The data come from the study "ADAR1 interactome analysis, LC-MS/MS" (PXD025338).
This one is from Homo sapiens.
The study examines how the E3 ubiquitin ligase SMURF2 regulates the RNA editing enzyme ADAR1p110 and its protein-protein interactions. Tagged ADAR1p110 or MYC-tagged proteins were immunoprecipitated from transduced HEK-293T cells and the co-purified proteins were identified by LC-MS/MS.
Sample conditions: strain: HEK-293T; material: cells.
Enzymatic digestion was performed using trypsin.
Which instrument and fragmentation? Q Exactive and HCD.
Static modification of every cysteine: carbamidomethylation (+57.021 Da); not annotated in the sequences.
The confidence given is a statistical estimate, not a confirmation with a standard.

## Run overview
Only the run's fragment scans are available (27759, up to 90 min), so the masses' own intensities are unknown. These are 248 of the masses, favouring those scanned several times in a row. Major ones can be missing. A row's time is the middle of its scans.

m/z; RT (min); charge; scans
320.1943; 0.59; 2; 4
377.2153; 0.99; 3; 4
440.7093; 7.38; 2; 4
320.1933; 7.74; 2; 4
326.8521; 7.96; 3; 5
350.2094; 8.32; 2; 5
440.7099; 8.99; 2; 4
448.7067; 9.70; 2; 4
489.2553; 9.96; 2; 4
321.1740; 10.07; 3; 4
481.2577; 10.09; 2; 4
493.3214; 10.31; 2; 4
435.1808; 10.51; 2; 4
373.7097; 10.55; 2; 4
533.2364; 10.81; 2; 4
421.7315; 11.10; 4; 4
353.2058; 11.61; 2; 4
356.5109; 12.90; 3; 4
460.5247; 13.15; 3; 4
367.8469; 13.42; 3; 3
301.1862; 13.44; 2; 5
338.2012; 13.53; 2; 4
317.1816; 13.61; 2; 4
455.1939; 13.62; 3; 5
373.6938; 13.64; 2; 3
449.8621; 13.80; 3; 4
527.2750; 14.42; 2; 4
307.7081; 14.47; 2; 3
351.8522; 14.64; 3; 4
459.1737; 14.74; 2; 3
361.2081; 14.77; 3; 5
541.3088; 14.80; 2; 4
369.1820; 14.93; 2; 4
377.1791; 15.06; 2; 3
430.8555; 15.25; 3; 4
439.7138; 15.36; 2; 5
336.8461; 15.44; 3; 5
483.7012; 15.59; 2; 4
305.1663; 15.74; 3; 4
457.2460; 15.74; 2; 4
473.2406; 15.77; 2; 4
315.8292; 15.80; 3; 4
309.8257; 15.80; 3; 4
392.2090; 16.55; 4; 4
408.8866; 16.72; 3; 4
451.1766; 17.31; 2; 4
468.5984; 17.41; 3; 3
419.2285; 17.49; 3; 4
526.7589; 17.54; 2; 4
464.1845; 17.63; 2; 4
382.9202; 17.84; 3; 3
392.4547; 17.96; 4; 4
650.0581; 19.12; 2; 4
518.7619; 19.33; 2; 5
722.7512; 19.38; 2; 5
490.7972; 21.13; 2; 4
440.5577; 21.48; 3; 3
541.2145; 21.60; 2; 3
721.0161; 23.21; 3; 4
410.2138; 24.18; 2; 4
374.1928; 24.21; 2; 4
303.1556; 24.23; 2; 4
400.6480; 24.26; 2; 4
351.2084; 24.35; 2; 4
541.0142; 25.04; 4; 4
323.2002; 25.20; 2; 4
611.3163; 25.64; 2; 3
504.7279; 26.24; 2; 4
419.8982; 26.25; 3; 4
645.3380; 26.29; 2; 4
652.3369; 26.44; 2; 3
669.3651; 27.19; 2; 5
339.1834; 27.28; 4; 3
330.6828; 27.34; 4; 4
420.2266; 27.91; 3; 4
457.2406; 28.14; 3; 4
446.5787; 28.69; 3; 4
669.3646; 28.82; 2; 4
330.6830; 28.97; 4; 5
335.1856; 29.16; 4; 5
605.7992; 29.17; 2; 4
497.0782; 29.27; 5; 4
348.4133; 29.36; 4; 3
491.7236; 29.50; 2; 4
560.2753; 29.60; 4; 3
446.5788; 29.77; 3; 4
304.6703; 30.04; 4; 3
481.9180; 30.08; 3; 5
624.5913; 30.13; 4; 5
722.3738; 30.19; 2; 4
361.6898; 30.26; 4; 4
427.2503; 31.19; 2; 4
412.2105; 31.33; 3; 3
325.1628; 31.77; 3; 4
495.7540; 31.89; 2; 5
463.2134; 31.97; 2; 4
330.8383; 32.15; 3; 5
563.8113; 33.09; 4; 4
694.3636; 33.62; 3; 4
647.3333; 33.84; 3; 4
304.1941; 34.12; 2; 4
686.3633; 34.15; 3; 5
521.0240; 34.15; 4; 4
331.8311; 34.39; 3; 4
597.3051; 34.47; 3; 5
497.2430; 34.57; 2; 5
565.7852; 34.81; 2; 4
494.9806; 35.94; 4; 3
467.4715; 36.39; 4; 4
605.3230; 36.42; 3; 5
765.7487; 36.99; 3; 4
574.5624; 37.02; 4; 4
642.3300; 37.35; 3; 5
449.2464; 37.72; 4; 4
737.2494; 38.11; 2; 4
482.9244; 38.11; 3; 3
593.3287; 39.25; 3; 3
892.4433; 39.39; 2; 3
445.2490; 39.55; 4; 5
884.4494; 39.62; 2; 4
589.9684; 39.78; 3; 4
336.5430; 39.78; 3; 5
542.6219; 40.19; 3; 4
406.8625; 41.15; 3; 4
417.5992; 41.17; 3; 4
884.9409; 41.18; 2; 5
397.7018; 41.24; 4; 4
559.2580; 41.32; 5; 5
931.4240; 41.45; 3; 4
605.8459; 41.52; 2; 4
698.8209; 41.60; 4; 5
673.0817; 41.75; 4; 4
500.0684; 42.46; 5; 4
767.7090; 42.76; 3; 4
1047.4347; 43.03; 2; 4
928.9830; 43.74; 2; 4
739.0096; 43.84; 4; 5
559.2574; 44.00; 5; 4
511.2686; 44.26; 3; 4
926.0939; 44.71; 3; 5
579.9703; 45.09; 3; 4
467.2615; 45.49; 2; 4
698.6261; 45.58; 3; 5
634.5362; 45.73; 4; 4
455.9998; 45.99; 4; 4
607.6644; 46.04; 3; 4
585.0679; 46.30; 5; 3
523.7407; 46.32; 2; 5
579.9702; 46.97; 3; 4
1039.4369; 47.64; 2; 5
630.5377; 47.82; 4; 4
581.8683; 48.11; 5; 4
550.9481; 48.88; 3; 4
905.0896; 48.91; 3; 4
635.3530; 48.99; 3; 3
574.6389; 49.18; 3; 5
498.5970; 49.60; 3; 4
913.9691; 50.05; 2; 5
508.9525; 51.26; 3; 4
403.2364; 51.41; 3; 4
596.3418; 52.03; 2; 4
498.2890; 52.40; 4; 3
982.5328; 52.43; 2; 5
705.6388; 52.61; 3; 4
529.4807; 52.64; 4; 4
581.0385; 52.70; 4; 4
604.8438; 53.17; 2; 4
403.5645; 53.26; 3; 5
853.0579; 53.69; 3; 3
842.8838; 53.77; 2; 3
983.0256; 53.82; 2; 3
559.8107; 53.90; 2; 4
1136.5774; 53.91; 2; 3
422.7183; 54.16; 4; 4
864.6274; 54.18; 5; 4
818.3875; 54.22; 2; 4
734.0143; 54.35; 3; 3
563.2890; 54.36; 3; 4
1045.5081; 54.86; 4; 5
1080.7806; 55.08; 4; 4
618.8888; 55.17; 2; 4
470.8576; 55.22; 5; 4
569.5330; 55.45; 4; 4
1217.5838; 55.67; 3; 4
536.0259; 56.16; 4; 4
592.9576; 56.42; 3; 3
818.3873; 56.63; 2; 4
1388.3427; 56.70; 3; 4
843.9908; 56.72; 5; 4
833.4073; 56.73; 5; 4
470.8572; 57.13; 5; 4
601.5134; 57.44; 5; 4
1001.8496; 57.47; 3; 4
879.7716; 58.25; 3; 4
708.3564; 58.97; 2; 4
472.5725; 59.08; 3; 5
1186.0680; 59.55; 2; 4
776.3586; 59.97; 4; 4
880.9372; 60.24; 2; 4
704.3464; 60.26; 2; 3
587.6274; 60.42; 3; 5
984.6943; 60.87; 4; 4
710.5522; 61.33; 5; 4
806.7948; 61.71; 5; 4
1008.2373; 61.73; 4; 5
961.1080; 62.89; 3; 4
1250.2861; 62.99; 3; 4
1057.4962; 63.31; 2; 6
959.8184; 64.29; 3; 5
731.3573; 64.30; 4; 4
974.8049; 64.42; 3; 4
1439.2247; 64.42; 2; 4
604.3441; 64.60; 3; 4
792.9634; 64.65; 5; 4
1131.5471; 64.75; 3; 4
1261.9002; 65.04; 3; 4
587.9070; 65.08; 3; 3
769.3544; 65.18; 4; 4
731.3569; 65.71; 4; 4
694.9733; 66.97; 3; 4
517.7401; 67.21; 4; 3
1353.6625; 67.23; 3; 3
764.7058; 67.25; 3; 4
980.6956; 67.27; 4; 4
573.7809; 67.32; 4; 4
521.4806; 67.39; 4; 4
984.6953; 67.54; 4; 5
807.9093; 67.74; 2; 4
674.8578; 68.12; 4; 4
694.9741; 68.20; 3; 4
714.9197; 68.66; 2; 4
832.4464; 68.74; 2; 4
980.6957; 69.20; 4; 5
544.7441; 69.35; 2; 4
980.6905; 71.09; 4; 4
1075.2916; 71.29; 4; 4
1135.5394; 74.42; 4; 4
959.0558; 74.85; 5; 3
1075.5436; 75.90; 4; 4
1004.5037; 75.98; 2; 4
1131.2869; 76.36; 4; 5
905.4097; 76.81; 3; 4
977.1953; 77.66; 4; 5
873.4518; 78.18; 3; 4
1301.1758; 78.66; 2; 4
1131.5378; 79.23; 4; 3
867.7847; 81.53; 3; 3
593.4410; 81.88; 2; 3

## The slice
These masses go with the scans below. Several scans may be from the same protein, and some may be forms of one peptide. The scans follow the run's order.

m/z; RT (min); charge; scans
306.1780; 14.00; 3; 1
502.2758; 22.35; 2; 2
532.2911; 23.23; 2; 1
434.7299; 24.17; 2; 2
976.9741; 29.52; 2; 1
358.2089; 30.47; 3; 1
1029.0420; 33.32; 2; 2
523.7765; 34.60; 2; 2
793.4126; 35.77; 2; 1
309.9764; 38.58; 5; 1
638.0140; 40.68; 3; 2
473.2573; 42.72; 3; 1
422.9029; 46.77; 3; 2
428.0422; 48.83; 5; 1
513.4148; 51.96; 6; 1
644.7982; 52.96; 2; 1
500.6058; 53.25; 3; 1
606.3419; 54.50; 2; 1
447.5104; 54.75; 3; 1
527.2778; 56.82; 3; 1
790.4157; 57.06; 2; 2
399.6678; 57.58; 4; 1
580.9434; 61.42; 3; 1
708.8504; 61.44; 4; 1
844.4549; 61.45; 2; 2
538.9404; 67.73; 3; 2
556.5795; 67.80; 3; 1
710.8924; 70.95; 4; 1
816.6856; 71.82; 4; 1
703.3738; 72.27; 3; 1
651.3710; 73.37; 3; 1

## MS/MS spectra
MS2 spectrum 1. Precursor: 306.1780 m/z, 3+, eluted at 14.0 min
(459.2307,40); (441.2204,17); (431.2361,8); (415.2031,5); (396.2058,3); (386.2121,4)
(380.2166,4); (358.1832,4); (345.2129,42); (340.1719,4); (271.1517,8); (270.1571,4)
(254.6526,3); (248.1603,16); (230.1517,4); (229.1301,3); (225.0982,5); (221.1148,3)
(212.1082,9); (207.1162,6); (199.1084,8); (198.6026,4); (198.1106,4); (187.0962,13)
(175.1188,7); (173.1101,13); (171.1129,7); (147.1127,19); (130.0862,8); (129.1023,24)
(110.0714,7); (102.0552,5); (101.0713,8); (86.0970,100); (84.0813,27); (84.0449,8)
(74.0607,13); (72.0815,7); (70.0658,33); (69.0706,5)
Peptide call: RNSTIPTK
ID confidence: very high, 99%
Source protein: Heat shock 70 kDa protein 1A (HSPA1A, P0DMV8) (or a close relative)
Fragment assignments:
imm. L/I: 86.0970
y3: 345.2129
b4: 459.2307
imm. P: 70.0658
imm. K-NH3: 84.0813
y1-H2O: 129.1023
y1: 147.1127
b4-H2O: 441.2204
y2: 248.1603
y1^2: 74.0607
y3^2: 173.1101
y1-NH3: 130.0862
a4: 431.2361
int PT: 199.1084
b2: 271.1517
int PT-CO: 171.1129
b3: 358.1832
b3-H2O: 340.1719
y2-H2O: 230.1517
b4-H2O^2: 221.1148

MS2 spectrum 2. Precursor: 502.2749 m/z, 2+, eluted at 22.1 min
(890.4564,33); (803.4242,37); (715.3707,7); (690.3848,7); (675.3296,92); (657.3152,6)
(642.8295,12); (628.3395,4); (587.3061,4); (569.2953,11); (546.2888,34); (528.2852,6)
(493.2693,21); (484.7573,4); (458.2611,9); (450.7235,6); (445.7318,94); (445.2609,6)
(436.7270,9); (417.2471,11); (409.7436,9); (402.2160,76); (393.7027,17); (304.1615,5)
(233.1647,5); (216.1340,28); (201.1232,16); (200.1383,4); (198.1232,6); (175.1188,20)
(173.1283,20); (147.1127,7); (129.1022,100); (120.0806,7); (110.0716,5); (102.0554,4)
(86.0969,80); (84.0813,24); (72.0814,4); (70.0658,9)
Peptide call: LSKEEIER
ID confidence: very high, 99%
Source protein: Heat shock 70 kDa protein 1A (HSPA1A, P0DMV8) (or a close relative)
Fragment assignments:
y7^2: 445.7318
y5: 675.3296
imm. L/I: 86.0969
y6^2: 402.2160
y6: 803.4242
y4: 546.2888
y7: 890.4564
int SK: 216.1340
imm. K-NH3: 84.0813
parent-H2O^2: 493.2693
y1: 175.1188
a2: 173.1283
y6-NH3^2: 393.7027
b2: 201.1232
b5-H2O: 569.2953
y3: 417.2471
y7-H2O^2: 436.7270
b4: 458.2611
y5-H2O: 657.3152
int SK-H2O: 198.1232
y2: 304.1615
imm. E: 102.0554
b5: 587.3061

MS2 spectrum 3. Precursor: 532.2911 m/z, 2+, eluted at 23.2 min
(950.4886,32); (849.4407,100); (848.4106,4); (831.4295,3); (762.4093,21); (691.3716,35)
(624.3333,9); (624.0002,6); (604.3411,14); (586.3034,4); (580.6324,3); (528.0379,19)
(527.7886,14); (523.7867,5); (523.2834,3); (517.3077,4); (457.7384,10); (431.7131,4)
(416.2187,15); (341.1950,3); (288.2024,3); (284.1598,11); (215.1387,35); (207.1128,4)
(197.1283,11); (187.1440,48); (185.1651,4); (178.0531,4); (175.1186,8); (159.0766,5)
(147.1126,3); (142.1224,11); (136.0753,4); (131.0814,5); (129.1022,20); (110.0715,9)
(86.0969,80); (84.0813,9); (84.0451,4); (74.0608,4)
Peptide call: ITSASSQTLR
ID confidence: very high, 99%
Source protein: Mitochondrial tRNA methylthiotransferase CDK5RAP1 (CDK5RAP1, Q96SZ6)
Fragment assignments:
y8: 849.4407
imm. L/I: 86.0969
a2: 187.1440
b2: 215.1387
y6: 691.3716
y9: 950.4886
y7: 762.4093
y8-H2O^2: 416.2187
y5: 604.3411
b3-H2O: 284.1598
b2-H2O: 197.1283
y1: 175.1186
int SA: 159.0766
int SA-CO: 131.0814
imm. T: 74.0608
y4: 517.3077
imm. Q-NH3: 84.0451
y8-H2O: 831.4295
parent-H2O^2: 523.2834
y2: 288.2024

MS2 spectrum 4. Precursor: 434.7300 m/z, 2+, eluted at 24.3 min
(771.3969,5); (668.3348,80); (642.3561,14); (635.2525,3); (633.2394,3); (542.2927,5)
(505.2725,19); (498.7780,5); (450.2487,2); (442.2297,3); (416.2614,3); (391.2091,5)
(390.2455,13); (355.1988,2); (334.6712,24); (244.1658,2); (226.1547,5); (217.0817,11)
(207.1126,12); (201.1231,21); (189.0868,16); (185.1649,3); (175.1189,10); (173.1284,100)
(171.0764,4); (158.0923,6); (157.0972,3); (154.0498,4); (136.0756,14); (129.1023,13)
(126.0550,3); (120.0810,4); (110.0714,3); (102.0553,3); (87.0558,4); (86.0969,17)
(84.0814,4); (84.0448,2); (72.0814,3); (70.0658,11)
Peptide call: not identified

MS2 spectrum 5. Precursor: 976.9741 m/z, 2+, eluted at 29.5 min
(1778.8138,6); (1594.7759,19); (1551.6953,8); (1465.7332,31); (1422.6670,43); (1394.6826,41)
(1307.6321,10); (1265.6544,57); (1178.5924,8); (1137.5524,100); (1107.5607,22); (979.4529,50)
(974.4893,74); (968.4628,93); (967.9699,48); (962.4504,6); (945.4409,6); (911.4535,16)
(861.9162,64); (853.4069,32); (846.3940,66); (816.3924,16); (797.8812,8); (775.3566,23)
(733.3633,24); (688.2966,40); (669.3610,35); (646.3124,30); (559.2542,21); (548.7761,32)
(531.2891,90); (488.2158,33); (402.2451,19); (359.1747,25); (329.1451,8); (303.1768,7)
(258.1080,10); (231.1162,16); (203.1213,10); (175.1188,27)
Peptide call: MVQEAEKYKAEDEVQR
ID confidence: very high, 99%
Source protein: Heat shock 70 kDa protein 1A (HSPA1A, P0DMV8)
Fragment assignments:
y9: 1137.5524
parent-NH3^2: 968.4628
y4: 531.2891
y8: 974.4893
y7: 846.3940
y14^2: 861.9162
y10: 1265.6544
b8: 979.4529
parent-H2O^2: 967.9699
b12: 1422.6670
y11: 1394.6826
b6: 688.2966
b4: 488.2158
y14-NH3^2: 853.4069
y12: 1465.7332
y5: 646.3124
y1: 175.1188
b3: 359.1747
y12^2: 733.3633
y6: 775.3566
b9: 1107.5607
b5: 559.2542
y13: 1594.7759
y3: 402.2451
y15^2: 911.4535
b2: 231.1162
b7: 816.3924
a2: 203.1213
b11: 1307.6321
int QE: 258.1080
int QEA: 329.1451
y13^2: 797.8812
b13: 1551.6953
b10: 1178.5924
y2: 303.1768
b15: 1778.8138

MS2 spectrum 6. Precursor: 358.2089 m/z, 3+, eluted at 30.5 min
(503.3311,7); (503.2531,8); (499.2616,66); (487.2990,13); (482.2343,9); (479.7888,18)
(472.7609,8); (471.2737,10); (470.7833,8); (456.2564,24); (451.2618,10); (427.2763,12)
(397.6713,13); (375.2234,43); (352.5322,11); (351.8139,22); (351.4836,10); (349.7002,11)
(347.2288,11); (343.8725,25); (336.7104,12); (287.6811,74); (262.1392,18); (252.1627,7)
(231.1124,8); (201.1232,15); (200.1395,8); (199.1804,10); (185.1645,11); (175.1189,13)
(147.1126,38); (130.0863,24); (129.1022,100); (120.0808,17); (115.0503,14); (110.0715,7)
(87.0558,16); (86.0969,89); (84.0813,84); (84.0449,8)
Peptide call: [Carbamyl]-ALRDAKLDK
ID confidence: high, 90%
Source protein: Heat shock 70 kDa protein 1A (HSPA1A, P0DMV8) (or a close relative)
Fragment assignments:
y1-H2O: 129.1022
imm. L/I: 86.0969
imm. K-NH3: 84.0813
y5^2: 287.6811
b4: 499.2616
y3: 375.2234
y1: 147.1126
int LRDA: 456.2564
y1-NH3: 130.0863
y2: 262.1392
y8^2: 479.7888
a1: 87.0558
b1: 115.0503
parent-NH3^3: 352.5322
b6^2: 349.7002
y8-NH3^2: 471.2737
b4-NH3: 482.2343
y8-H2O^2: 470.7833
a2: 200.1395
y4^2: 252.1627

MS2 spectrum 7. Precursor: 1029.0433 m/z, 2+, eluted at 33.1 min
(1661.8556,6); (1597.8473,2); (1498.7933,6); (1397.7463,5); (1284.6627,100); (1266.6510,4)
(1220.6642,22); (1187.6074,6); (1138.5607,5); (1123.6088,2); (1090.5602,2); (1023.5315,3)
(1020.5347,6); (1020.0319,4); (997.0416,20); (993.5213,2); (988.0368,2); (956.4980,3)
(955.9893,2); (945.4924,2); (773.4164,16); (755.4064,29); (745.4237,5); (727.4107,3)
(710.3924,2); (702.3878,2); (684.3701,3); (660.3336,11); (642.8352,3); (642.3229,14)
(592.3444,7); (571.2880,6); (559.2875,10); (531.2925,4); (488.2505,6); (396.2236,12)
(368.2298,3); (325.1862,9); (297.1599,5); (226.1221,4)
Peptide call: APQVYTIPPPKEQM[Oxidation]AKDK
ID confidence: very high, 99%
Fragment assignments:
y11: 1284.6627
b7-H2O: 755.4064
y11-CH4SO: 1220.6642
parent-CH4SO^2: 997.0416
b7: 773.4164
b6-H2O: 642.3229
b4: 396.2236
b6: 660.3336
b5: 559.2875
int PQV: 325.1862
y10: 1187.6074
y13: 1498.7933
int PQVY: 488.2505
parent-NH3^2: 1020.5347
y14: 1661.8556
a7: 745.4237
y12: 1397.7463
b3: 297.1599
a5: 531.2925
parent-H2O^2: 1020.0319
y11-H2O: 1266.6510
b17^2 M+1: 956.4980
a4: 368.2298
y11^2: 642.8352
b17^2: 955.9893
y9: 1090.5602
y10-CH4SO: 1123.6088

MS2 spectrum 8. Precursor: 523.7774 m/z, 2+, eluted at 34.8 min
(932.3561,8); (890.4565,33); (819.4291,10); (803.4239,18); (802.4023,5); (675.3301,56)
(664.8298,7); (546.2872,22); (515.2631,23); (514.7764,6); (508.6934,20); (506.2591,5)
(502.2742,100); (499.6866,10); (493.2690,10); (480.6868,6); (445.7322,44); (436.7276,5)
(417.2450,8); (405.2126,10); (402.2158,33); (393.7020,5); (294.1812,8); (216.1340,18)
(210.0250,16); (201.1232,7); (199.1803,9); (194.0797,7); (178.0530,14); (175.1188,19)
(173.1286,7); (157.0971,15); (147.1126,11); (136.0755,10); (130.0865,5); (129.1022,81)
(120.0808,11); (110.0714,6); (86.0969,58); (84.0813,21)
Relative to scan 2, the neutral mass is about 43.00 Da heavier. Shared peaks include scan 2's y1, y3, y4, y5, y6, y6^2, y7 and y7^2.
Peptide call: [Carbamyl]-LSKEEIER
ID confidence: high, 85%
Source protein: Heat shock 70 kDa protein 1A (HSPA1A, P0DMV8) (or a close relative)
Fragment assignments:
a1: 129.1022
imm. L/I: 86.0969
y5: 675.3301
y7^2: 445.7322
y6^2: 402.2158
y7: 890.4565
parent-NH3^2: 515.2631
y4: 546.2872
imm. K-NH3: 84.0813
y1: 175.1188
y6: 803.4239
a2: 216.1340
b1: 157.0971
y3: 417.2450
parent-H2O^2: 514.7764
y6-NH3^2: 393.7020

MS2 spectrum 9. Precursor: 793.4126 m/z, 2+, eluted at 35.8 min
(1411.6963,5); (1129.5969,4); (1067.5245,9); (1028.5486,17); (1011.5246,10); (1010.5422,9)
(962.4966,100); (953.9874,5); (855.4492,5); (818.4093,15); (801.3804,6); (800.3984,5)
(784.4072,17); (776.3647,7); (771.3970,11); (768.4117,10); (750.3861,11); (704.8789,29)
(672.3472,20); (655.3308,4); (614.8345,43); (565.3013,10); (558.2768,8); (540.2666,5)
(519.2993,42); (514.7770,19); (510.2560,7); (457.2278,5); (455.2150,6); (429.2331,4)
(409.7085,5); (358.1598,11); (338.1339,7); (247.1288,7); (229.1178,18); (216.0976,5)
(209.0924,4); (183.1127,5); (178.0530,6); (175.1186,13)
Peptide call: IEDVTPIPSDSTRR
ID confidence: very high, 99%
Source protein: Small ribosomal subunit protein uS11 (RPS14, P62263)
Fragment assignments:
y11^2: 614.8345
y4: 519.2993
y12^2: 672.3472
y9^2: 514.7770
y9: 1028.5486
parent-H2O^2: 784.4072
y7: 818.4093
y1: 175.1186
b3: 358.1598
y9-NH3: 1011.5246
b7: 768.4117
y10^2: 565.3013
y9-H2O: 1010.5422
b10: 1067.5245
b5: 558.2768
int PIPSD: 510.2560
y7-NH3: 801.3804
y7-H2O: 800.3984
b5-H2O: 540.2666
y7^2: 409.7085
b4: 457.2278
b13: 1411.6963
b6: 655.3308
a4: 429.2331
y10: 1129.5969

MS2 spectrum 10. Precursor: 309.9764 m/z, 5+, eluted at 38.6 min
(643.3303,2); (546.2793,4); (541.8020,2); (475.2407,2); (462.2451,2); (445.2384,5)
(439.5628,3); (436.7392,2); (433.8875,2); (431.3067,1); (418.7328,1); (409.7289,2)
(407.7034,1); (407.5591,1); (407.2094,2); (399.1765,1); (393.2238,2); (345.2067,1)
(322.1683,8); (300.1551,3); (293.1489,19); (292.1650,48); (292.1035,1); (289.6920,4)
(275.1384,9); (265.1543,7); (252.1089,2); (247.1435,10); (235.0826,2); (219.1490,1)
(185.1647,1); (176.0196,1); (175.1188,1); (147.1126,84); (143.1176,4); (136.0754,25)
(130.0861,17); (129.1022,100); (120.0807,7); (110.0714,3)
Peptide call: LVNHFVEEFKRK
ID confidence: very high, 99%
Source protein: Heat shock 70 kDa protein 1A (HSPA1A, P0DMV8)
Fragment assignments:
y1-H2O: 129.1022
y1: 147.1126
y1-NH3: 130.0861
imm. F: 120.0807
y10^3: 445.2384
y4^2: 289.6920
imm. H: 110.0714
y6-H2O^2: 409.7289
y8^2: 541.8020
y6^2: 418.7328
y5-H2O^2: 345.2067
y3: 431.3067
a2: 185.1647
int NHF: 399.1765

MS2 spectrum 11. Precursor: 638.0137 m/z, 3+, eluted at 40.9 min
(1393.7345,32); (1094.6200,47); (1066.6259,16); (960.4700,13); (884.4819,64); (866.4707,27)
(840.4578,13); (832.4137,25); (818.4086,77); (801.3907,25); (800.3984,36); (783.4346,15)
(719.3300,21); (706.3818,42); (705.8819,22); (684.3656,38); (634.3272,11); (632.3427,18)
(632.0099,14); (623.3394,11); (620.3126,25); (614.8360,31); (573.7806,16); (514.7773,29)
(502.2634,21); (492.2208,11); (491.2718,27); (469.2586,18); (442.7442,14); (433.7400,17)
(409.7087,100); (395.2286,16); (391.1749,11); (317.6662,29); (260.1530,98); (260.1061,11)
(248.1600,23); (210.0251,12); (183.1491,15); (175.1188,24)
Relative to scan 9, the neutral mass is about 326.21 Da heavier. Recurring here: scan 9's y1, y7, y7^2, y9^2 and y11^2. Moved by the same mass: scan 9's b3 to 684.3656 (b6 here), b4 to 783.4346 (b7 here), b5 to 884.4819 (b8 here), b7 to 1094.6200 (b10 here), b10 to 1393.7345 (b13 here).
Peptide call: IGRIEDVTPIPSDSTRR
ID confidence: very high, 99%
Source protein: Small ribosomal subunit protein uS11 (RPS14, P62263)
Fragment assignments:
y7^2: 409.7087
y4^2: 260.1530
y7: 818.4086
b8: 884.4819
b10: 1094.6200
b6: 684.3656
y7-H2O: 800.3984
b13: 1393.7345
y11^2: 614.8360
y9^2: 514.7773
y5^2: 317.6662
b8-H2O: 866.4707
b9^2: 491.2718
y7-NH3: 801.3907
y1: 175.1188
parent-NH3^3: 632.3427
b8-H2O^2: 433.7400
int PIPS: 395.2286
a10: 1066.6259
b7: 783.4346
parent-H2O^3: 632.0099
b8^2: 442.7442
y5: 634.3272

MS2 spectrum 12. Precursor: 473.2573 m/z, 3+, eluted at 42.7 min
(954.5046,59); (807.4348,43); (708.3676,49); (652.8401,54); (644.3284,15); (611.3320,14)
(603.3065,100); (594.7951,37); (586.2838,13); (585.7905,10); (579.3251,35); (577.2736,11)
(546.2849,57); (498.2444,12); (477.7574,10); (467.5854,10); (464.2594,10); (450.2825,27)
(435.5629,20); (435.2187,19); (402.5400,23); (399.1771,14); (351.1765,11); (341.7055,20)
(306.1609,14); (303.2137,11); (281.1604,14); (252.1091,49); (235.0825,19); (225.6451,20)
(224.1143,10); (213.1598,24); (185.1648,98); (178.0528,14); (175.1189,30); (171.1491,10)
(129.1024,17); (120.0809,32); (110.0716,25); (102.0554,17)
Compared with scan 10, this peptide measures about 128.10 Da lighter. Shifted by that mass, divided by the ion's charge: scan 10's y3 to 303.2137 (y2 here), y4^2 to 225.6451 (y3^2 here), y8^2 to 477.7574 (y7^2 here), y10^3 to 402.5400 (y9^3 here).
Peptide call: LVNHFVEEFKR
ID confidence: very high, 99%
Source protein: Heat shock 70 kDa protein 1A (HSPA1A, P0DMV8)
Fragment assignments:
y9^2: 603.3065
a2: 185.1648
y7: 954.5046
y8^2: 546.2849
y10^2: 652.8401
y5: 708.3676
int NH: 252.1091
y6: 807.4348
y9-NH3^2: 594.7951
y4: 579.3251
imm. F: 120.0809
y1: 175.1189
y3: 450.2825
imm. H: 110.0716
b2: 213.1598
y9^3: 402.5400
y10^3: 435.5629
y3^2: 225.6451
imm. E: 102.0554
y10-NH3^2: 644.3284
int NHF: 399.1771
b5: 611.3320
y4-H2O^2: 281.1604
int VNHF: 498.2444
int VNH: 351.1765
y2: 303.2137
y7^2: 477.7574
int NH-CO: 224.1143
parent-NH3^3: 467.5854
b4: 464.2594

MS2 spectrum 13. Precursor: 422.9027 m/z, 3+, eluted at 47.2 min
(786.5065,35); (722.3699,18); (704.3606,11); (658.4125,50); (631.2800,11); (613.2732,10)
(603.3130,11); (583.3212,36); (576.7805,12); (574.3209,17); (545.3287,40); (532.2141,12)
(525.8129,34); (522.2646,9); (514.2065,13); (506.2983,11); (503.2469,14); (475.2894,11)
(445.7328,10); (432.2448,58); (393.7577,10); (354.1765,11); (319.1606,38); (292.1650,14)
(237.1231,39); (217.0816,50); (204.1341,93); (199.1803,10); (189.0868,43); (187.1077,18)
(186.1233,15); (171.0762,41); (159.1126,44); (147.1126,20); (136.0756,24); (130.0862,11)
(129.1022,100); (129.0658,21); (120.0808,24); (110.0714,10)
Peptide call: TDTYKLILN[Deamidated]GK
ID confidence: very high, 99%
Source protein: Immunoglobulin G-binding protein G (spg, P06654, Streptococcus sp.), a common contaminant
Fragment assignments:
y1-H2O: 129.1022
y2: 204.1341
y4: 432.2448
b2: 217.0816
y6: 658.4125
a2: 189.0868
y5: 545.3287
y3: 319.1606
y10^2: 583.3212
y7: 786.5065
y9^2: 525.8129
imm. Y: 136.0756
y1: 147.1126
y2-NH3: 187.1077
b6: 722.3699
y10-H2O^2: 574.3209
y2-H2O: 186.1233
int YK: 292.1650
y1-NH3: 130.0862
int TYKL: 506.2983
b6-H2O: 704.3606
y8^2: 475.2894
y7^2: 393.7577

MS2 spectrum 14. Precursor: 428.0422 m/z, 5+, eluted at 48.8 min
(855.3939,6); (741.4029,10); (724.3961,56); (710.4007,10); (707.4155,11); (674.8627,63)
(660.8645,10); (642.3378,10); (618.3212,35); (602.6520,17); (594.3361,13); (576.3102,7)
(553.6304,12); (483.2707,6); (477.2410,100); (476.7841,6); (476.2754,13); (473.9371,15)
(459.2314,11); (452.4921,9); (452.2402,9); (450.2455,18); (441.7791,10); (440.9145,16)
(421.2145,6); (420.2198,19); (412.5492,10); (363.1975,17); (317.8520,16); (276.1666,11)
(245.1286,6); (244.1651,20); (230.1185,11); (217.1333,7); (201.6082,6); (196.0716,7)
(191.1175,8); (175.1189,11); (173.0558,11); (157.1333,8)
Peptide call: DAKLDKAQIHDLVLVGGSTR
ID confidence: high, 90%
Source protein: Heat shock 70 kDa protein 1A (HSPA1A, P0DMV8)
Fragment assignments:
y5: 477.2410
b12^2: 674.8627
b13^2: 724.3961
b11^2: 618.3212
y4: 420.2198
b12^3: 450.2455
y3: 363.1975
y5-H2O^2: 230.1185
y5-H2O: 459.2314
y1: 175.1189
y2: 276.1666
b11^3: 412.5492
y6: 576.3102
b13^3: 483.2707
y4-H2O^2: 201.6082

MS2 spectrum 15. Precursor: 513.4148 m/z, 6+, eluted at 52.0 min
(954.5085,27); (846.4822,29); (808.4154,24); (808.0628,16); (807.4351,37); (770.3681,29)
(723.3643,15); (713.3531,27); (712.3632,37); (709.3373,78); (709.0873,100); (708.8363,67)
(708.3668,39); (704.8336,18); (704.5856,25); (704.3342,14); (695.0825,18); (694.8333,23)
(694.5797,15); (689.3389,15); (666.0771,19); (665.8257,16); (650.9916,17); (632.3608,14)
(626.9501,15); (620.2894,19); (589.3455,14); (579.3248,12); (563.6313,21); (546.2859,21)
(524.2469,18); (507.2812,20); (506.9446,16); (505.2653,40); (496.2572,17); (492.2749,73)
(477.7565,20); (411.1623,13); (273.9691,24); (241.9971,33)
Peptide call: ATAGDTHLGGEDFDNRLVN[Deamidated]HFVEEFKR
ID confidence: very low, 35%
Runners-up: ATAGDTHLGGEDFDN[Deamidated]RLVNHFVEEFKR, very low, 35%
Source protein: Heat shock 70 kDa protein 1A (HSPA1A, P0DMV8), if the peptide is right
Fragment assignments, assuming the first:
y5: 708.3668
y6: 807.4351
y19^3: 770.3681
y7: 954.5085
y8^2: 546.2859
y13^3: 563.6313
y7^2: 477.7565
y15^3: 650.9916
y20^3: 808.0628
y16^3: 689.3389
int GDTH: 411.1623
y4: 579.3248

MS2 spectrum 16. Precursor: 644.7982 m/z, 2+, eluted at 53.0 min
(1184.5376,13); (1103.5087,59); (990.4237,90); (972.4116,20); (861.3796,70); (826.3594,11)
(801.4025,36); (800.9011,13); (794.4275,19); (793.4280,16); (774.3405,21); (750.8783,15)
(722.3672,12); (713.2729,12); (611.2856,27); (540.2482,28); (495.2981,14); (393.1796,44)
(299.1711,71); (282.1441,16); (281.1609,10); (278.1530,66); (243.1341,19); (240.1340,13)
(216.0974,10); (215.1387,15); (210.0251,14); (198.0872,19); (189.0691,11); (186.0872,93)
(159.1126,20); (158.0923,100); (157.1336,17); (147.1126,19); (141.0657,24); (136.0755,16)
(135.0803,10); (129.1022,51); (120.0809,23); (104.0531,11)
Peptide call: NALESYAFN[Deamidated]MK
ID confidence: very high, 99%
Source protein: Heat shock 70 kDa protein 1A (HSPA1A, P0DMV8) (or a close relative)
Fragment assignments:
a2: 158.0923
b2: 186.0872
y8: 990.4237
b3: 299.1711
y7: 861.3796
y2: 278.1530
y9: 1103.5087
y1-H2O: 129.1022
y3: 393.1796
y4: 540.2482
y5: 611.2856
imm. F: 120.0809
y8-H2O: 972.4116
y1: 147.1126
int LE: 243.1341
imm. Y: 136.0755
b3-NH3: 282.1441
int LE-CO: 215.1387
imm. M: 104.0531
b3-H2O: 281.1609

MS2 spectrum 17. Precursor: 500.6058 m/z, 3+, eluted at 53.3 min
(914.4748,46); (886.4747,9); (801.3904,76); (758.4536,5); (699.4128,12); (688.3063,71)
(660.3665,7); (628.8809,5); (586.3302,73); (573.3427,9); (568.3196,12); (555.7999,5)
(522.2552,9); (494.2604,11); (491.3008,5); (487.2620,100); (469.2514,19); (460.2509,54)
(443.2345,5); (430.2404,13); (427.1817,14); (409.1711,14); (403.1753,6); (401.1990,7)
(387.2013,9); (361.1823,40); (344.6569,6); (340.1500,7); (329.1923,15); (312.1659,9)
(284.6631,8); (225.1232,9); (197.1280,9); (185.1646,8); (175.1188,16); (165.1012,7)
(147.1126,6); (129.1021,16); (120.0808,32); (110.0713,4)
Peptide call: MRN[Deamidated]GIDILVGTPGR
ID confidence: high, 95%
Source protein: Nucleolar RNA helicase 2 (DDX21, Q9NR30)
Fragment assignments:
y5: 487.2620
b7: 801.3904
y6: 586.3302
b6: 688.3063
b8: 914.4748
y5-H2O: 469.2514
y1: 175.1188
y3: 329.1923
y4: 430.2404
y7: 699.4128
y6-H2O: 568.3196
y3-NH3: 312.1659
a8: 886.4747
y6-H2O^2: 284.6631
y3^2: 165.1012
b7^2: 401.1990
b3: 403.1753
b6^2: 344.6569

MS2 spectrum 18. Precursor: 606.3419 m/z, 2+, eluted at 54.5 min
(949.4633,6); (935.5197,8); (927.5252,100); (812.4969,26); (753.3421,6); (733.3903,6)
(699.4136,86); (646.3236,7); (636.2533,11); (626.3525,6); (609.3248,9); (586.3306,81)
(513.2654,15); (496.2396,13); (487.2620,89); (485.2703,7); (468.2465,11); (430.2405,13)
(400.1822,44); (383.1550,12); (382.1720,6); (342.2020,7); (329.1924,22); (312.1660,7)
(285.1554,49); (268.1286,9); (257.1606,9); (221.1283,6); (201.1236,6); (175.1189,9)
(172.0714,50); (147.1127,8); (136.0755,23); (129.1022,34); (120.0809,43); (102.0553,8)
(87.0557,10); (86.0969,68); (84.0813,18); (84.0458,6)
Relative to scan 17, this peptide measures about 288.13 Da lighter. Recurring here: that scan's y1, y3, y4, y5, y6 and y7. Shifted by that mass: scan 17's b6 to 400.1822 (b4 here), b7 to 513.2654 (b5 here), b8 to 626.3525 (b6 here).
Peptide call: NGIDILVGTPGR
ID confidence: very high, 99%
Source protein: Nucleolar RNA helicase 2 (DDX21, Q9NR30) (or a close relative)
Fragment assignments:
y9: 927.5252
y5: 487.2620
y7: 699.4136
y6: 586.3306
imm. L/I: 86.0969
b2: 172.0714
b3: 285.1554
b4: 400.1822
y8: 812.4969
y3: 329.1924
b5: 513.2654
b5-NH3: 496.2396
y4: 430.2405
b4-NH3: 383.1550
a1: 87.0557
b3-NH3: 268.1286
y1: 175.1189
a3: 257.1606
b6-NH3: 609.3248
y3-NH3: 312.1660
a5: 485.2703
int IDI: 342.2020
b4-H2O: 382.1720
b6: 626.3525

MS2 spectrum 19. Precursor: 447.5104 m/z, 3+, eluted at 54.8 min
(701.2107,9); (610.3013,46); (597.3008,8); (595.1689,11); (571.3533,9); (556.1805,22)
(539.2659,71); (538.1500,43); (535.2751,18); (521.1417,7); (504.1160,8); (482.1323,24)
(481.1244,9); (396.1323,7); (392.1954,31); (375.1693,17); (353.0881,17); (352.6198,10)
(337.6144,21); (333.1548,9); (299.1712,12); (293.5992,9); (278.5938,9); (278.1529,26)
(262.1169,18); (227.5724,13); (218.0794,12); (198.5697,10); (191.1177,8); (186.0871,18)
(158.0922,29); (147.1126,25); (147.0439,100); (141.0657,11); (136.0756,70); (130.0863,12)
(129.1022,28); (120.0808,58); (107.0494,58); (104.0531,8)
Compared with scan 16, this peptide measures about 51.93 Da heavier. Recurring here: that scan's b2, b3, y1 and y2.
Peptide call: NALESYAFNMK with an iron(III) ion in place of three protons (+52.911 Da) (unlocalised)
ID confidence: high, 90%
Source protein: Heat shock 70 kDa protein 1A (HSPA1A, P0DMV8) (or a close relative)
Fragment assignments:
y4: 539.2659
imm. Y: 136.0756
imm. F: 120.0808
y5: 610.3013
y3: 392.1954
a2: 158.0922
y1-H2O: 129.1022
y2: 278.1529
y1: 147.1126
b2: 186.0871
int FN: 262.1169
y3-NH3: 375.1693
b3: 299.1712
y1-NH3: 130.0863
int AFN: 333.1548
b4: 481.1244
imm. M: 104.0531

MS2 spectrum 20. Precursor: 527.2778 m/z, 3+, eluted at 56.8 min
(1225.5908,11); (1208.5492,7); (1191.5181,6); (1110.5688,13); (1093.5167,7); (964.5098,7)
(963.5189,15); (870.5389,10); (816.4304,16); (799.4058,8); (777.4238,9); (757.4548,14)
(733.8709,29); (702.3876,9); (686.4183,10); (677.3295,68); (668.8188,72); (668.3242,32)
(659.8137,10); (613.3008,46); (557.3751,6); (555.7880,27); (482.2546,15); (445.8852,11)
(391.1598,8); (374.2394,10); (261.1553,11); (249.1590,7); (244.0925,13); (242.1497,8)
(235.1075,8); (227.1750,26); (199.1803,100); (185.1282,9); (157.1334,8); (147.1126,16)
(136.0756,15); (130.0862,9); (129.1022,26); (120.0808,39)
Peptide call: LLQDFFNGRDLNK
ID confidence: very high, 99%
Source protein: Heat shock 70 kDa protein 1A (HSPA1A, P0DMV8)
Fragment assignments:
a2: 199.1803
y11-NH3^2: 668.8188
y11^2: 677.3295
y10^2: 613.3008
imm. F: 120.0808
y11-H2O^2: 668.3242
y12^2: 733.8709
y9^2: 555.7880
y1-H2O: 129.1022
b2: 227.1750
y7: 816.4304
y1: 147.1126
y8^2: 482.2546
y9: 1110.5688
int QD: 244.0925
y10: 1225.5908
y2: 261.1553
y3: 374.2394
y6: 702.3876
y1-NH3: 130.0862
y7-NH3: 799.4058
int QDF: 391.1598
int LQ: 242.1497

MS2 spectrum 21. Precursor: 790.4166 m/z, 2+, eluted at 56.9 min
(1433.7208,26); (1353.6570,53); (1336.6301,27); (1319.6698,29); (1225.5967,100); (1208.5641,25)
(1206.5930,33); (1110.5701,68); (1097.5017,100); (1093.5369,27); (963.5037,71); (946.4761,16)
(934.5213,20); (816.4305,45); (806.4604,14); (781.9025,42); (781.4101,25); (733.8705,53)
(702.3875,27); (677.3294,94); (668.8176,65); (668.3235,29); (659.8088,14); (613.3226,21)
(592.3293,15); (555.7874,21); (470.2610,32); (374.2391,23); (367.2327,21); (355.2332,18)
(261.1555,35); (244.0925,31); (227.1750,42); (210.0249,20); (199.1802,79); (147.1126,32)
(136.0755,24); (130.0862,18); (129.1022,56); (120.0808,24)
Same neutral mass as scan 20, at another charge and at about the same time. Recurring here: that scan's y3, y6, y7, y9, y9^2, y10, y11^2 and y12^2.
Peptide call: LLQDFFNGRDLNK
ID confidence: very high, 99%
Source protein: Heat shock 70 kDa protein 1A (HSPA1A, P0DMV8)
Fragment assignments:
y10: 1225.5967
y11^2: 677.3294
a2: 199.1802
y8: 963.5037
y9: 1110.5701
y11-NH3^2: 668.8176
y1-H2O: 129.1022
y11: 1353.6570
y12^2: 733.8705
y7: 816.4305
b2: 227.1750
parent-NH3^2: 781.9025
y2: 261.1555
b10: 1206.5930
b4: 470.2610
y1: 147.1126
int QD: 244.0925
b11: 1319.6698
y11-H2O^2: 668.3235
y6: 702.3875
y11-NH3: 1336.6301
y9-NH3: 1093.5369
b12: 1433.7208
y10-NH3: 1208.5641
parent-H2O^2: 781.4101
imm. F: 120.0808
y3: 374.2391
y9^2: 555.7874
y1-NH3: 130.0862
b3: 355.2332
y8-NH3: 946.4761

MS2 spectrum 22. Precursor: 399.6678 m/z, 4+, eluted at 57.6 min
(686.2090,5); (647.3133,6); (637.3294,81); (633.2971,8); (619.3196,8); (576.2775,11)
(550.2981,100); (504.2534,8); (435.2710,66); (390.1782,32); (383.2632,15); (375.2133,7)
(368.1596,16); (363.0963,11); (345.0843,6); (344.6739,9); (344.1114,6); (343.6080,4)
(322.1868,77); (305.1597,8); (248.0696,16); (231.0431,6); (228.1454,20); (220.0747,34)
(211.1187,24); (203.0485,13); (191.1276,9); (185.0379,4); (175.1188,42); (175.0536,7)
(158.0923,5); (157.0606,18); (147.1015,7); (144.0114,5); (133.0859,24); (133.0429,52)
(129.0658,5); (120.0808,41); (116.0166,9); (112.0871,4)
Peptide call: ARFEELCSDLFR plus an iron(III) ion in place of three protons (+52.911 Da), site not determined
ID confidence: high, 90%
Source protein: Heat shock 70 kDa protein 1A (HSPA1A, P0DMV8) (or a close relative)
Fragment assignments:
y4: 550.2981
y5: 637.3294
y2: 322.1868
y3: 435.2710
imm. C(cam): 133.0429
y1: 175.1188
imm. F: 120.0808
int CS-CO: 220.0747
y6-H2O^2: 390.1782
b2-NH3: 211.1187
b2: 228.1454
int CS: 248.0696
int CSD: 363.0963
y5-H2O: 619.3196
y2-NH3: 305.1597
b3: 375.2133
int CSD-H2O: 345.0843
y1-NH3: 158.0923
b5: 686.2090
imm. R-NH3: 112.0871
b5^2: 343.6080

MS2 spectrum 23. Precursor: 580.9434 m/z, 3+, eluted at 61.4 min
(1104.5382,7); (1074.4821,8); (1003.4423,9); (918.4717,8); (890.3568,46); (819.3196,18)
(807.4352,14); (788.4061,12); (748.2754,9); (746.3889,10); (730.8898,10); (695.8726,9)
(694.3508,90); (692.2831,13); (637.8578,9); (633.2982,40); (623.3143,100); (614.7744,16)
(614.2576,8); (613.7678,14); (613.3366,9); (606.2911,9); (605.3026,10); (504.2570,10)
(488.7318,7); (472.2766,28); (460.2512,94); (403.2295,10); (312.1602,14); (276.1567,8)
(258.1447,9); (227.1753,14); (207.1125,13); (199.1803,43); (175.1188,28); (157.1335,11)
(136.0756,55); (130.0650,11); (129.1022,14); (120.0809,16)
Peptide call: IINEPTAAAIAYGLDR + an iron(III) ion in place of three protons (+52.911 Da) (site open)
ID confidence: low, 40%
Source protein: Heat shock 70 kDa protein 1A (HSPA1A, P0DMV8) (or a close relative), if the peptide is right
Fragment assignments:
y5: 623.3143
y4: 460.2512
y6: 694.3508
imm. Y: 136.0756
a2: 199.1803
y1: 175.1188
b2: 227.1753
y5^2: 312.1602
y7: 807.4352
y3: 403.2295
y5-H2O: 605.3026
y5-NH3: 606.2911

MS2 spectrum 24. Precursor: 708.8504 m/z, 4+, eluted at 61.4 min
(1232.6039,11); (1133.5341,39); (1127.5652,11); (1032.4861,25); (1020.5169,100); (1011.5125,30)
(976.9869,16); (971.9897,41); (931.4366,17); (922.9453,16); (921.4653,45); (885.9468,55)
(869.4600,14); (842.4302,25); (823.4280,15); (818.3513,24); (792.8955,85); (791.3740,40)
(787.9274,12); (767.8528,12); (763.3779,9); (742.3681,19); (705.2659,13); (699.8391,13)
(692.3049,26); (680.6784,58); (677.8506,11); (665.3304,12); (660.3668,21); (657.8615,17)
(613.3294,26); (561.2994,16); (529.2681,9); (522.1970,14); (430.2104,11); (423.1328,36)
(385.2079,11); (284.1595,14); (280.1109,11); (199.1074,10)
Peptide call: LGVCFDVPTASVTEIQEKWHDSRR isolated at M+2
ID confidence: high, 90%
Source protein: Nucleolar RNA helicase 2 (DDX21, Q9NR30)
Fragment assignments:
y17^2: 1020.5169
y12^2: 792.8955
y17^3: 680.6784
y14^2: 885.9468
y15^2: 921.4653
y16^2: 971.9897
b7: 791.3740
int CFD: 423.1328
y17-H2O^2: 1011.5125
b6: 692.3049
y13^2: 842.4302
y11^2: 742.3681
int VCFD: 522.1970
y10^2: 677.8506
y19^2: 1127.5652
b4: 430.2104
int PT: 199.1074
a7: 763.3779

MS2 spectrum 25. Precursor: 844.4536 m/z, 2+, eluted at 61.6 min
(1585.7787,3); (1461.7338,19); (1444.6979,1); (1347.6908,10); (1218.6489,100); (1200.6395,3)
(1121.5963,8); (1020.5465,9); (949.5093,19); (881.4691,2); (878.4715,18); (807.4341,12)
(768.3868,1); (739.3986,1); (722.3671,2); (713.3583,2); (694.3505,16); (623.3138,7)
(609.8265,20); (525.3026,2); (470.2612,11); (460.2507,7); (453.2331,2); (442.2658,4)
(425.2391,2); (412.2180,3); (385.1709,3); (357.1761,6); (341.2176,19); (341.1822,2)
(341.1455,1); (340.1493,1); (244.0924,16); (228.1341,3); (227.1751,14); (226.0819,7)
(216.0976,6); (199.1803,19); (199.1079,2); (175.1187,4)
Peptide call: IINEPTAAAIAYGLDR
ID confidence: very high, 99%
Source protein: Heat shock 70 kDa protein 1A (HSPA1A, P0DMV8) (or a close relative)
Fragment assignments:
y12: 1218.6489
y12^2: 609.8265
y9: 949.5093
y14: 1461.7338
a2: 199.1803
b3: 341.2176
y8: 878.4715
int NE: 244.0924
y6: 694.3505
b2: 227.1751
y7: 807.4341
b4: 470.2612
y13: 1347.6908
y10: 1020.5465
y11: 1121.5963
y5: 623.3138
int NE-H2O: 226.0819
y4: 460.2507
int INE: 357.1761
int NE-CO: 216.0976
a4: 442.2658
y1: 175.1187
int IN: 228.1341
y12-H2O: 1200.6395
int PTAAA: 412.2180
b4-NH3: 453.2331
int PTAAAI: 525.3026
int PT: 199.1079
b9: 881.4691
b7-NH3: 722.3671
int PTAA: 341.1822
y14-NH3: 1444.6979
b7: 739.3986
int NEP: 341.1455

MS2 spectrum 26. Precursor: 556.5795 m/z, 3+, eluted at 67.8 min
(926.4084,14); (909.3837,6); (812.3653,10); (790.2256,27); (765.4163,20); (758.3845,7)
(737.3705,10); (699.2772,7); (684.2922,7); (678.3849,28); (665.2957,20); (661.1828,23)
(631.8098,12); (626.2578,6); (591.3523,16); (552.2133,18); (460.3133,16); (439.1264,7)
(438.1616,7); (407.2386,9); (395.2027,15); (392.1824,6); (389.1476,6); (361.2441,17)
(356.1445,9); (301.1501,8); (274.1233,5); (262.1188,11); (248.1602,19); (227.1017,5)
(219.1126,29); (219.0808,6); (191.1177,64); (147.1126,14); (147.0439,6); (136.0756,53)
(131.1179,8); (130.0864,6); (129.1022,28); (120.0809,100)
Peptide call: AFYPEEISSMVLTK and an iron(III) ion in place of three protons (+52.911 Da), position not fixed by the fragments
ID confidence: high, 90%
Source protein: Heat shock 70 kDa protein 1A (HSPA1A, P0DMV8) (or a close relative)
Fragment assignments:
imm. F: 120.0809
a2: 191.1177
imm. Y: 136.0756
b2: 219.1126
y6: 678.3849
y1-H2O: 129.1022
b6: 790.2256
b5: 661.1828
y7: 765.4163
y2: 248.1602
y3: 361.2441
y4: 460.3133
y5: 591.3523
y1: 147.1126
y1-NH3: 130.0864
int SM: 219.0808

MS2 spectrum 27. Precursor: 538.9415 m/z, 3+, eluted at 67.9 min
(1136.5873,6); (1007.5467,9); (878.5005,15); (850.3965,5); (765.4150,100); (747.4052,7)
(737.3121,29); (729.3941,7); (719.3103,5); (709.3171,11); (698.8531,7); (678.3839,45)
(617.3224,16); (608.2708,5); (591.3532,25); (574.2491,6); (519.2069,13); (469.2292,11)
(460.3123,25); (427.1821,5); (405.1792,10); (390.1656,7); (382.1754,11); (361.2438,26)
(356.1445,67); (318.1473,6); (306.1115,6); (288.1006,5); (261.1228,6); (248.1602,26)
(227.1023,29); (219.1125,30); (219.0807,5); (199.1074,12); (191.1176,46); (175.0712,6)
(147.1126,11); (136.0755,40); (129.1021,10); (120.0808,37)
Relative to scan 26, the neutral mass is about 52.91 Da lighter. Shared peaks include that scan's b2, y1, y2, y3, y4, y5, y6 and y7. Shifted by that mass: scan 26's b5 to 608.2708, b6 to 737.3121.
Peptide call: AFYPEEISSMVLTK
ID confidence: very high, 99%
Source protein: Heat shock 70 kDa protein 1A (HSPA1A, P0DMV8) (or a close relative)
Fragment assignments:
y7: 765.4150
int PEE: 356.1445
a2: 191.1176
y6: 678.3839
imm. Y: 136.0755
imm. F: 120.0808
b2: 219.1125
int PE: 227.1023
b6: 737.3121
y2: 248.1602
y3: 361.2438
y5: 591.3532
y4: 460.3123
y11^2: 617.3224
y8: 878.5005
int YPEE: 519.2069
int PE-CO: 199.1074
a6: 709.3171
int PEEI: 469.2292
b3: 382.1754
y1: 147.1126
int SSMV: 405.1792
y1-H2O: 129.1021
y9: 1007.5467
int YPE: 390.1656
y7-H2O: 747.4052
y12^2: 698.8531
y10: 1136.5873
int SS: 175.0712
int SSM: 306.1115
int SMV: 318.1473
int YP: 261.1228
b5: 608.2708
b7: 850.3965
int SM: 219.0807
int SSM-H2O: 288.1006

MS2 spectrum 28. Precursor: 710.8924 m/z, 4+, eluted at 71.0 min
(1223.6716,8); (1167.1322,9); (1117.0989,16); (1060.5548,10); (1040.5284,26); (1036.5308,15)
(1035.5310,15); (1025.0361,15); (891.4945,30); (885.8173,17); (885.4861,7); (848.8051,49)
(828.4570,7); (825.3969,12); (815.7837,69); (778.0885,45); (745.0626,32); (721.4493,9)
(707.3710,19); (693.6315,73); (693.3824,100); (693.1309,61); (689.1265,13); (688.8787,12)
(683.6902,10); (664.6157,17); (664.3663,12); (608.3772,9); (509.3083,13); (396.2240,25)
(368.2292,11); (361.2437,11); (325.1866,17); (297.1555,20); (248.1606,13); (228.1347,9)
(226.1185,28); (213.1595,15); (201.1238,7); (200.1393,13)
Peptide call: APQVLVLAPTRELANQVSKDFSDITK
ID confidence: high, 90%
Source protein: Nucleolar RNA helicase 2 (DDX21, Q9NR30)
Fragment assignments:
y25^4 M+1: 693.3824
y25^4 M+2: 693.6315
y22^3: 815.7837
y25^4: 693.1309
y23^3: 848.8051
y21^3: 778.0885
y20^3: 745.0626
y24^3: 891.4945
int PQ: 226.1185
y9: 1040.5284
b4: 396.2240
b3: 297.1555
y19^3: 707.3710
int PQV: 325.1866
y20^2: 1117.0989
int VL: 213.1595
y18^2: 1025.0361
b5: 509.3083
y2: 248.1606
int QV-CO: 200.1393
y7: 825.3969
y3: 361.2437
a4: 368.2292
y18^3: 683.6902
y19^2: 1060.5548
b6: 608.3772
int QV: 228.1347

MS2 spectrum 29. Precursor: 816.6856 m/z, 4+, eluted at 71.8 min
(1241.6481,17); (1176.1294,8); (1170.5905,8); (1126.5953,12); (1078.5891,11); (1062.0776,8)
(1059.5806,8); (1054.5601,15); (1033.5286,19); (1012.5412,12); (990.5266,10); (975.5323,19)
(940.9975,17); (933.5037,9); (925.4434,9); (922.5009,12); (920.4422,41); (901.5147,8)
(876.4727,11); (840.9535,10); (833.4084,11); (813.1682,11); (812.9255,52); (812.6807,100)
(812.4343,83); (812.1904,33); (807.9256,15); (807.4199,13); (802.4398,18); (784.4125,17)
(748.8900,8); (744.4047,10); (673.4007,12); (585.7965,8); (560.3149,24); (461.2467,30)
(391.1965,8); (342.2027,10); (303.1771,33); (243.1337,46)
Peptide call: QSAEKLIEEKGAVEALAAALAHISGATSVDQR
ID confidence: high, 90%
Source protein: Nucleolar RNA helicase 2 (DDX21, Q9NR30)
Fragment assignments:
parent-NH3^4 M+1: 812.6807
parent-NH3^4: 812.4343
parent-NH3^4 M+2: 812.9255
int IE: 243.1337
y9: 920.4422
y2: 303.1771
parent-H2O^4: 812.1904
y10: 1033.5286
y16^2: 784.4125
y19^2: 940.9975
y22^2: 1054.5601
y8: 833.4084
y18^2: 876.4727
y17^2: 840.9535
y20^2: 990.5266
b22^3: 744.4047
y11: 1170.5905
y15^2: 748.8900
y11^2: 585.7965

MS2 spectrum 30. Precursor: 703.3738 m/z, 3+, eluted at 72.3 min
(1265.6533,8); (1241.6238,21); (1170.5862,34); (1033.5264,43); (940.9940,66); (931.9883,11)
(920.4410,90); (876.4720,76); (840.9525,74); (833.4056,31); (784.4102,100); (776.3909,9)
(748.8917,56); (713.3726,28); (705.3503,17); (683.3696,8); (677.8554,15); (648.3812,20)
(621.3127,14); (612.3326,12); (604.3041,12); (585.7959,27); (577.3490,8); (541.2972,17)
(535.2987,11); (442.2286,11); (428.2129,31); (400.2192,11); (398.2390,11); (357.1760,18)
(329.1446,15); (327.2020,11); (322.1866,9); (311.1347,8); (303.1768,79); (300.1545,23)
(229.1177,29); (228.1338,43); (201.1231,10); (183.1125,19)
Compared with scan 29, the neutral mass is about 1155.61 Da lighter. The peaks in common include that scan's y10, y11, y11^2, y15^2, y16^2, y17^2, y18^2 and y19^2.
Peptide call: GAVEALAAALAHISGATSVDQR
ID confidence: very high, 99%
Source protein: Nucleolar RNA helicase 2 (DDX21, Q9NR30)
Fragment assignments:
y16^2: 784.4102
y9: 920.4410
y2: 303.1768
y18^2: 876.4720
y17^2: 840.9525
y19^2: 940.9940
y15^2: 748.8917
y10: 1033.5264
b3: 228.1338
y11: 1170.5862
b5: 428.2129
y8: 833.4056
int VE: 229.1177
y14^2: 713.3726
y11^2: 585.7959
int AVE: 300.1545
y12: 1241.6238
int IS-H2O: 183.1125
b4: 357.1760
b6: 541.2972
y6: 705.3503
y13^2: 677.8554
y12^2: 621.3127
b7: 612.3326
y5: 604.3041
y19-H2O^2: 931.9883
int ALAA: 327.2020
a5: 400.2192
int IS: 201.1231
int LAH: 322.1866
y7: 776.3909
b8: 683.3696

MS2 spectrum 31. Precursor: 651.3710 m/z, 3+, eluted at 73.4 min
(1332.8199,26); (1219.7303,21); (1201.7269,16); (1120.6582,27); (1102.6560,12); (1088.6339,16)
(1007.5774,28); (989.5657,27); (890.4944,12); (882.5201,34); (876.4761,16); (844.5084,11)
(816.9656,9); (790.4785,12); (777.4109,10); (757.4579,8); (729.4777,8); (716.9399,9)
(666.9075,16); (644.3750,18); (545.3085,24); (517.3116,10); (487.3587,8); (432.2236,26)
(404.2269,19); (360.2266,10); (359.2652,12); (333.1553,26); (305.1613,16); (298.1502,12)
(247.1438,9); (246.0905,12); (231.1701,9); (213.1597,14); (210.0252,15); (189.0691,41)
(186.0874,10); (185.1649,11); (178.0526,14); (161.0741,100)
Peptide call: GMGGAFVLVLYDELKKVI
ID confidence: very high, 99%
Source protein: ADP/ATP translocase 3 (SLC25A6, P12236)
Fragment assignments:
a2: 161.0741
b2: 189.0691
y16^2: 882.5201
y8: 1007.5774
y8-H2O: 989.5657
y9: 1120.6582
int GGAF: 333.1553
y11: 1332.8199
y10: 1219.7303
y10-H2O: 1201.7269
y11^2: 666.9075
y2-H2O: 213.1597
y9-H2O: 1102.6560
b3: 246.0905
y3: 359.2652
y7: 844.5084
int FVL: 360.2266
int GGA: 186.0874
int FV: 247.1438
y2: 231.1701
y6: 729.4777
y4: 487.3587

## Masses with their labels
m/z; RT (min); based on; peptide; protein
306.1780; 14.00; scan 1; RNSTIPTK; HSPA1A (or a close relative)
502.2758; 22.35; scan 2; LSKEEIER; HSPA1A (or a close relative)
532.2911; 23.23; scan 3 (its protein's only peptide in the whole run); ITSASSQTLR; CDK5RAP1 (rests on one peptide)
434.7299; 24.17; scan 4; unlabelled; -
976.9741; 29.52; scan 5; MVQEAEKYKAEDEVQR; HSPA1A
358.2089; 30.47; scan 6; [Carbamyl]-ALRDAKLDK; HSPA1A (or a close relative)
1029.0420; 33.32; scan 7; APQVYTIPPPKEQM[Oxidation]AKDK; -
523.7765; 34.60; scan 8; [Carbamyl]-LSKEEIER; HSPA1A (or a close relative)
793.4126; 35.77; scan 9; IEDVTPIPSDSTRR; RPS14
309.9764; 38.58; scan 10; LVNHFVEEFKRK; HSPA1A
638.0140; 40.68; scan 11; IGRIEDVTPIPSDSTRR; RPS14
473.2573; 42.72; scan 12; LVNHFVEEFKR; HSPA1A
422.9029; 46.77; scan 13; TDTYKLILN[Deamidated]GK; spg of Streptococcus sp., a contaminant
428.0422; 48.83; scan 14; DAKLDKAQIHDLVLVGGSTR; HSPA1A
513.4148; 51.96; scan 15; ATAGDTHLGGEDFDNRLVN[Deamidated]HFVEEFKR (only a guess); HSPA1A, if the peptide is right
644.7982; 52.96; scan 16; NALESYAFN[Deamidated]MK; HSPA1A (or a close relative)
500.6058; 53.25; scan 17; MRN[Deamidated]GIDILVGTPGR; DDX21
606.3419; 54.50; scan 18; NGIDILVGTPGR; DDX21 (or a close relative)
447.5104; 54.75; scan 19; NALESYAFNMK and an iron(III) ion in place of three protons (+52.911 Da), position not fixed by the fragments; HSPA1A (or a close relative)
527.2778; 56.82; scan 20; LLQDFFNGRDLNK; HSPA1A
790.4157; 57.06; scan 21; LLQDFFNGRDLNK; HSPA1A
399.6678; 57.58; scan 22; ARFEELCSDLFR with an iron(III) ion in place of three protons (+52.911 Da); the site is not settled; HSPA1A (or a close relative)
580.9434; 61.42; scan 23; IINEPTAAAIAYGLDR with an iron(III) ion in place of three protons (+52.911 Da); the site is not settled (only a guess); HSPA1A (or a close relative), if the peptide is right
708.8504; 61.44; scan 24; LGVCFDVPTASVTEIQEKWHDSRR isolated at M+2; DDX21
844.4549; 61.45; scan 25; IINEPTAAAIAYGLDR; HSPA1A (or a close relative)
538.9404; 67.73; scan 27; AFYPEEISSMVLTK; HSPA1A (or a close relative)
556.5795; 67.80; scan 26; AFYPEEISSMVLTK with an iron(III) ion in place of three protons (+52.911 Da); the site is not settled; HSPA1A (or a close relative)
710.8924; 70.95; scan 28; APQVLVLAPTRELANQVSKDFSDITK; DDX21
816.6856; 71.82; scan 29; QSAEKLIEEKGAVEALAAALAHISGATSVDQR; DDX21
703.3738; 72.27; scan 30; GAVEALAAALAHISGATSVDQR; DDX21
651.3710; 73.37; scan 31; GMGGAFVLVLYDELKKVI; SLC25A6

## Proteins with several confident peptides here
- Scans 1, 2, 5, 6, 8, 10, 12, 14, 16, 19, 20, 21, 22, 25, 26 and 27: 12 peptides of Heat shock 70 kDa protein 1A (HSPA1A, P0DMV8). These scans cover residues 113-126, 172-187, 237-248, 300-311, 320-342, 349-361, 416-423, 510-533 and 540-550 of its 641 residues. 7 of the peptides could also come from a close relative. Scans 15 and 23 may belong here too.
- Scans 9 and 11: 2 peptides of Small ribosomal subunit protein uS11 (RPS14, P62263). These scans cover residues 126-142 of its 151 residues.
- Scans 17, 18, 24, 28, 29 and 30: 6 peptides of Nucleolar RNA helicase 2 (DDX21, Q9NR30). These scans cover residues 260-285, 305-318, 596-627 and 679-702 of its 783 residues. 1 of the peptides could also come from a close relative.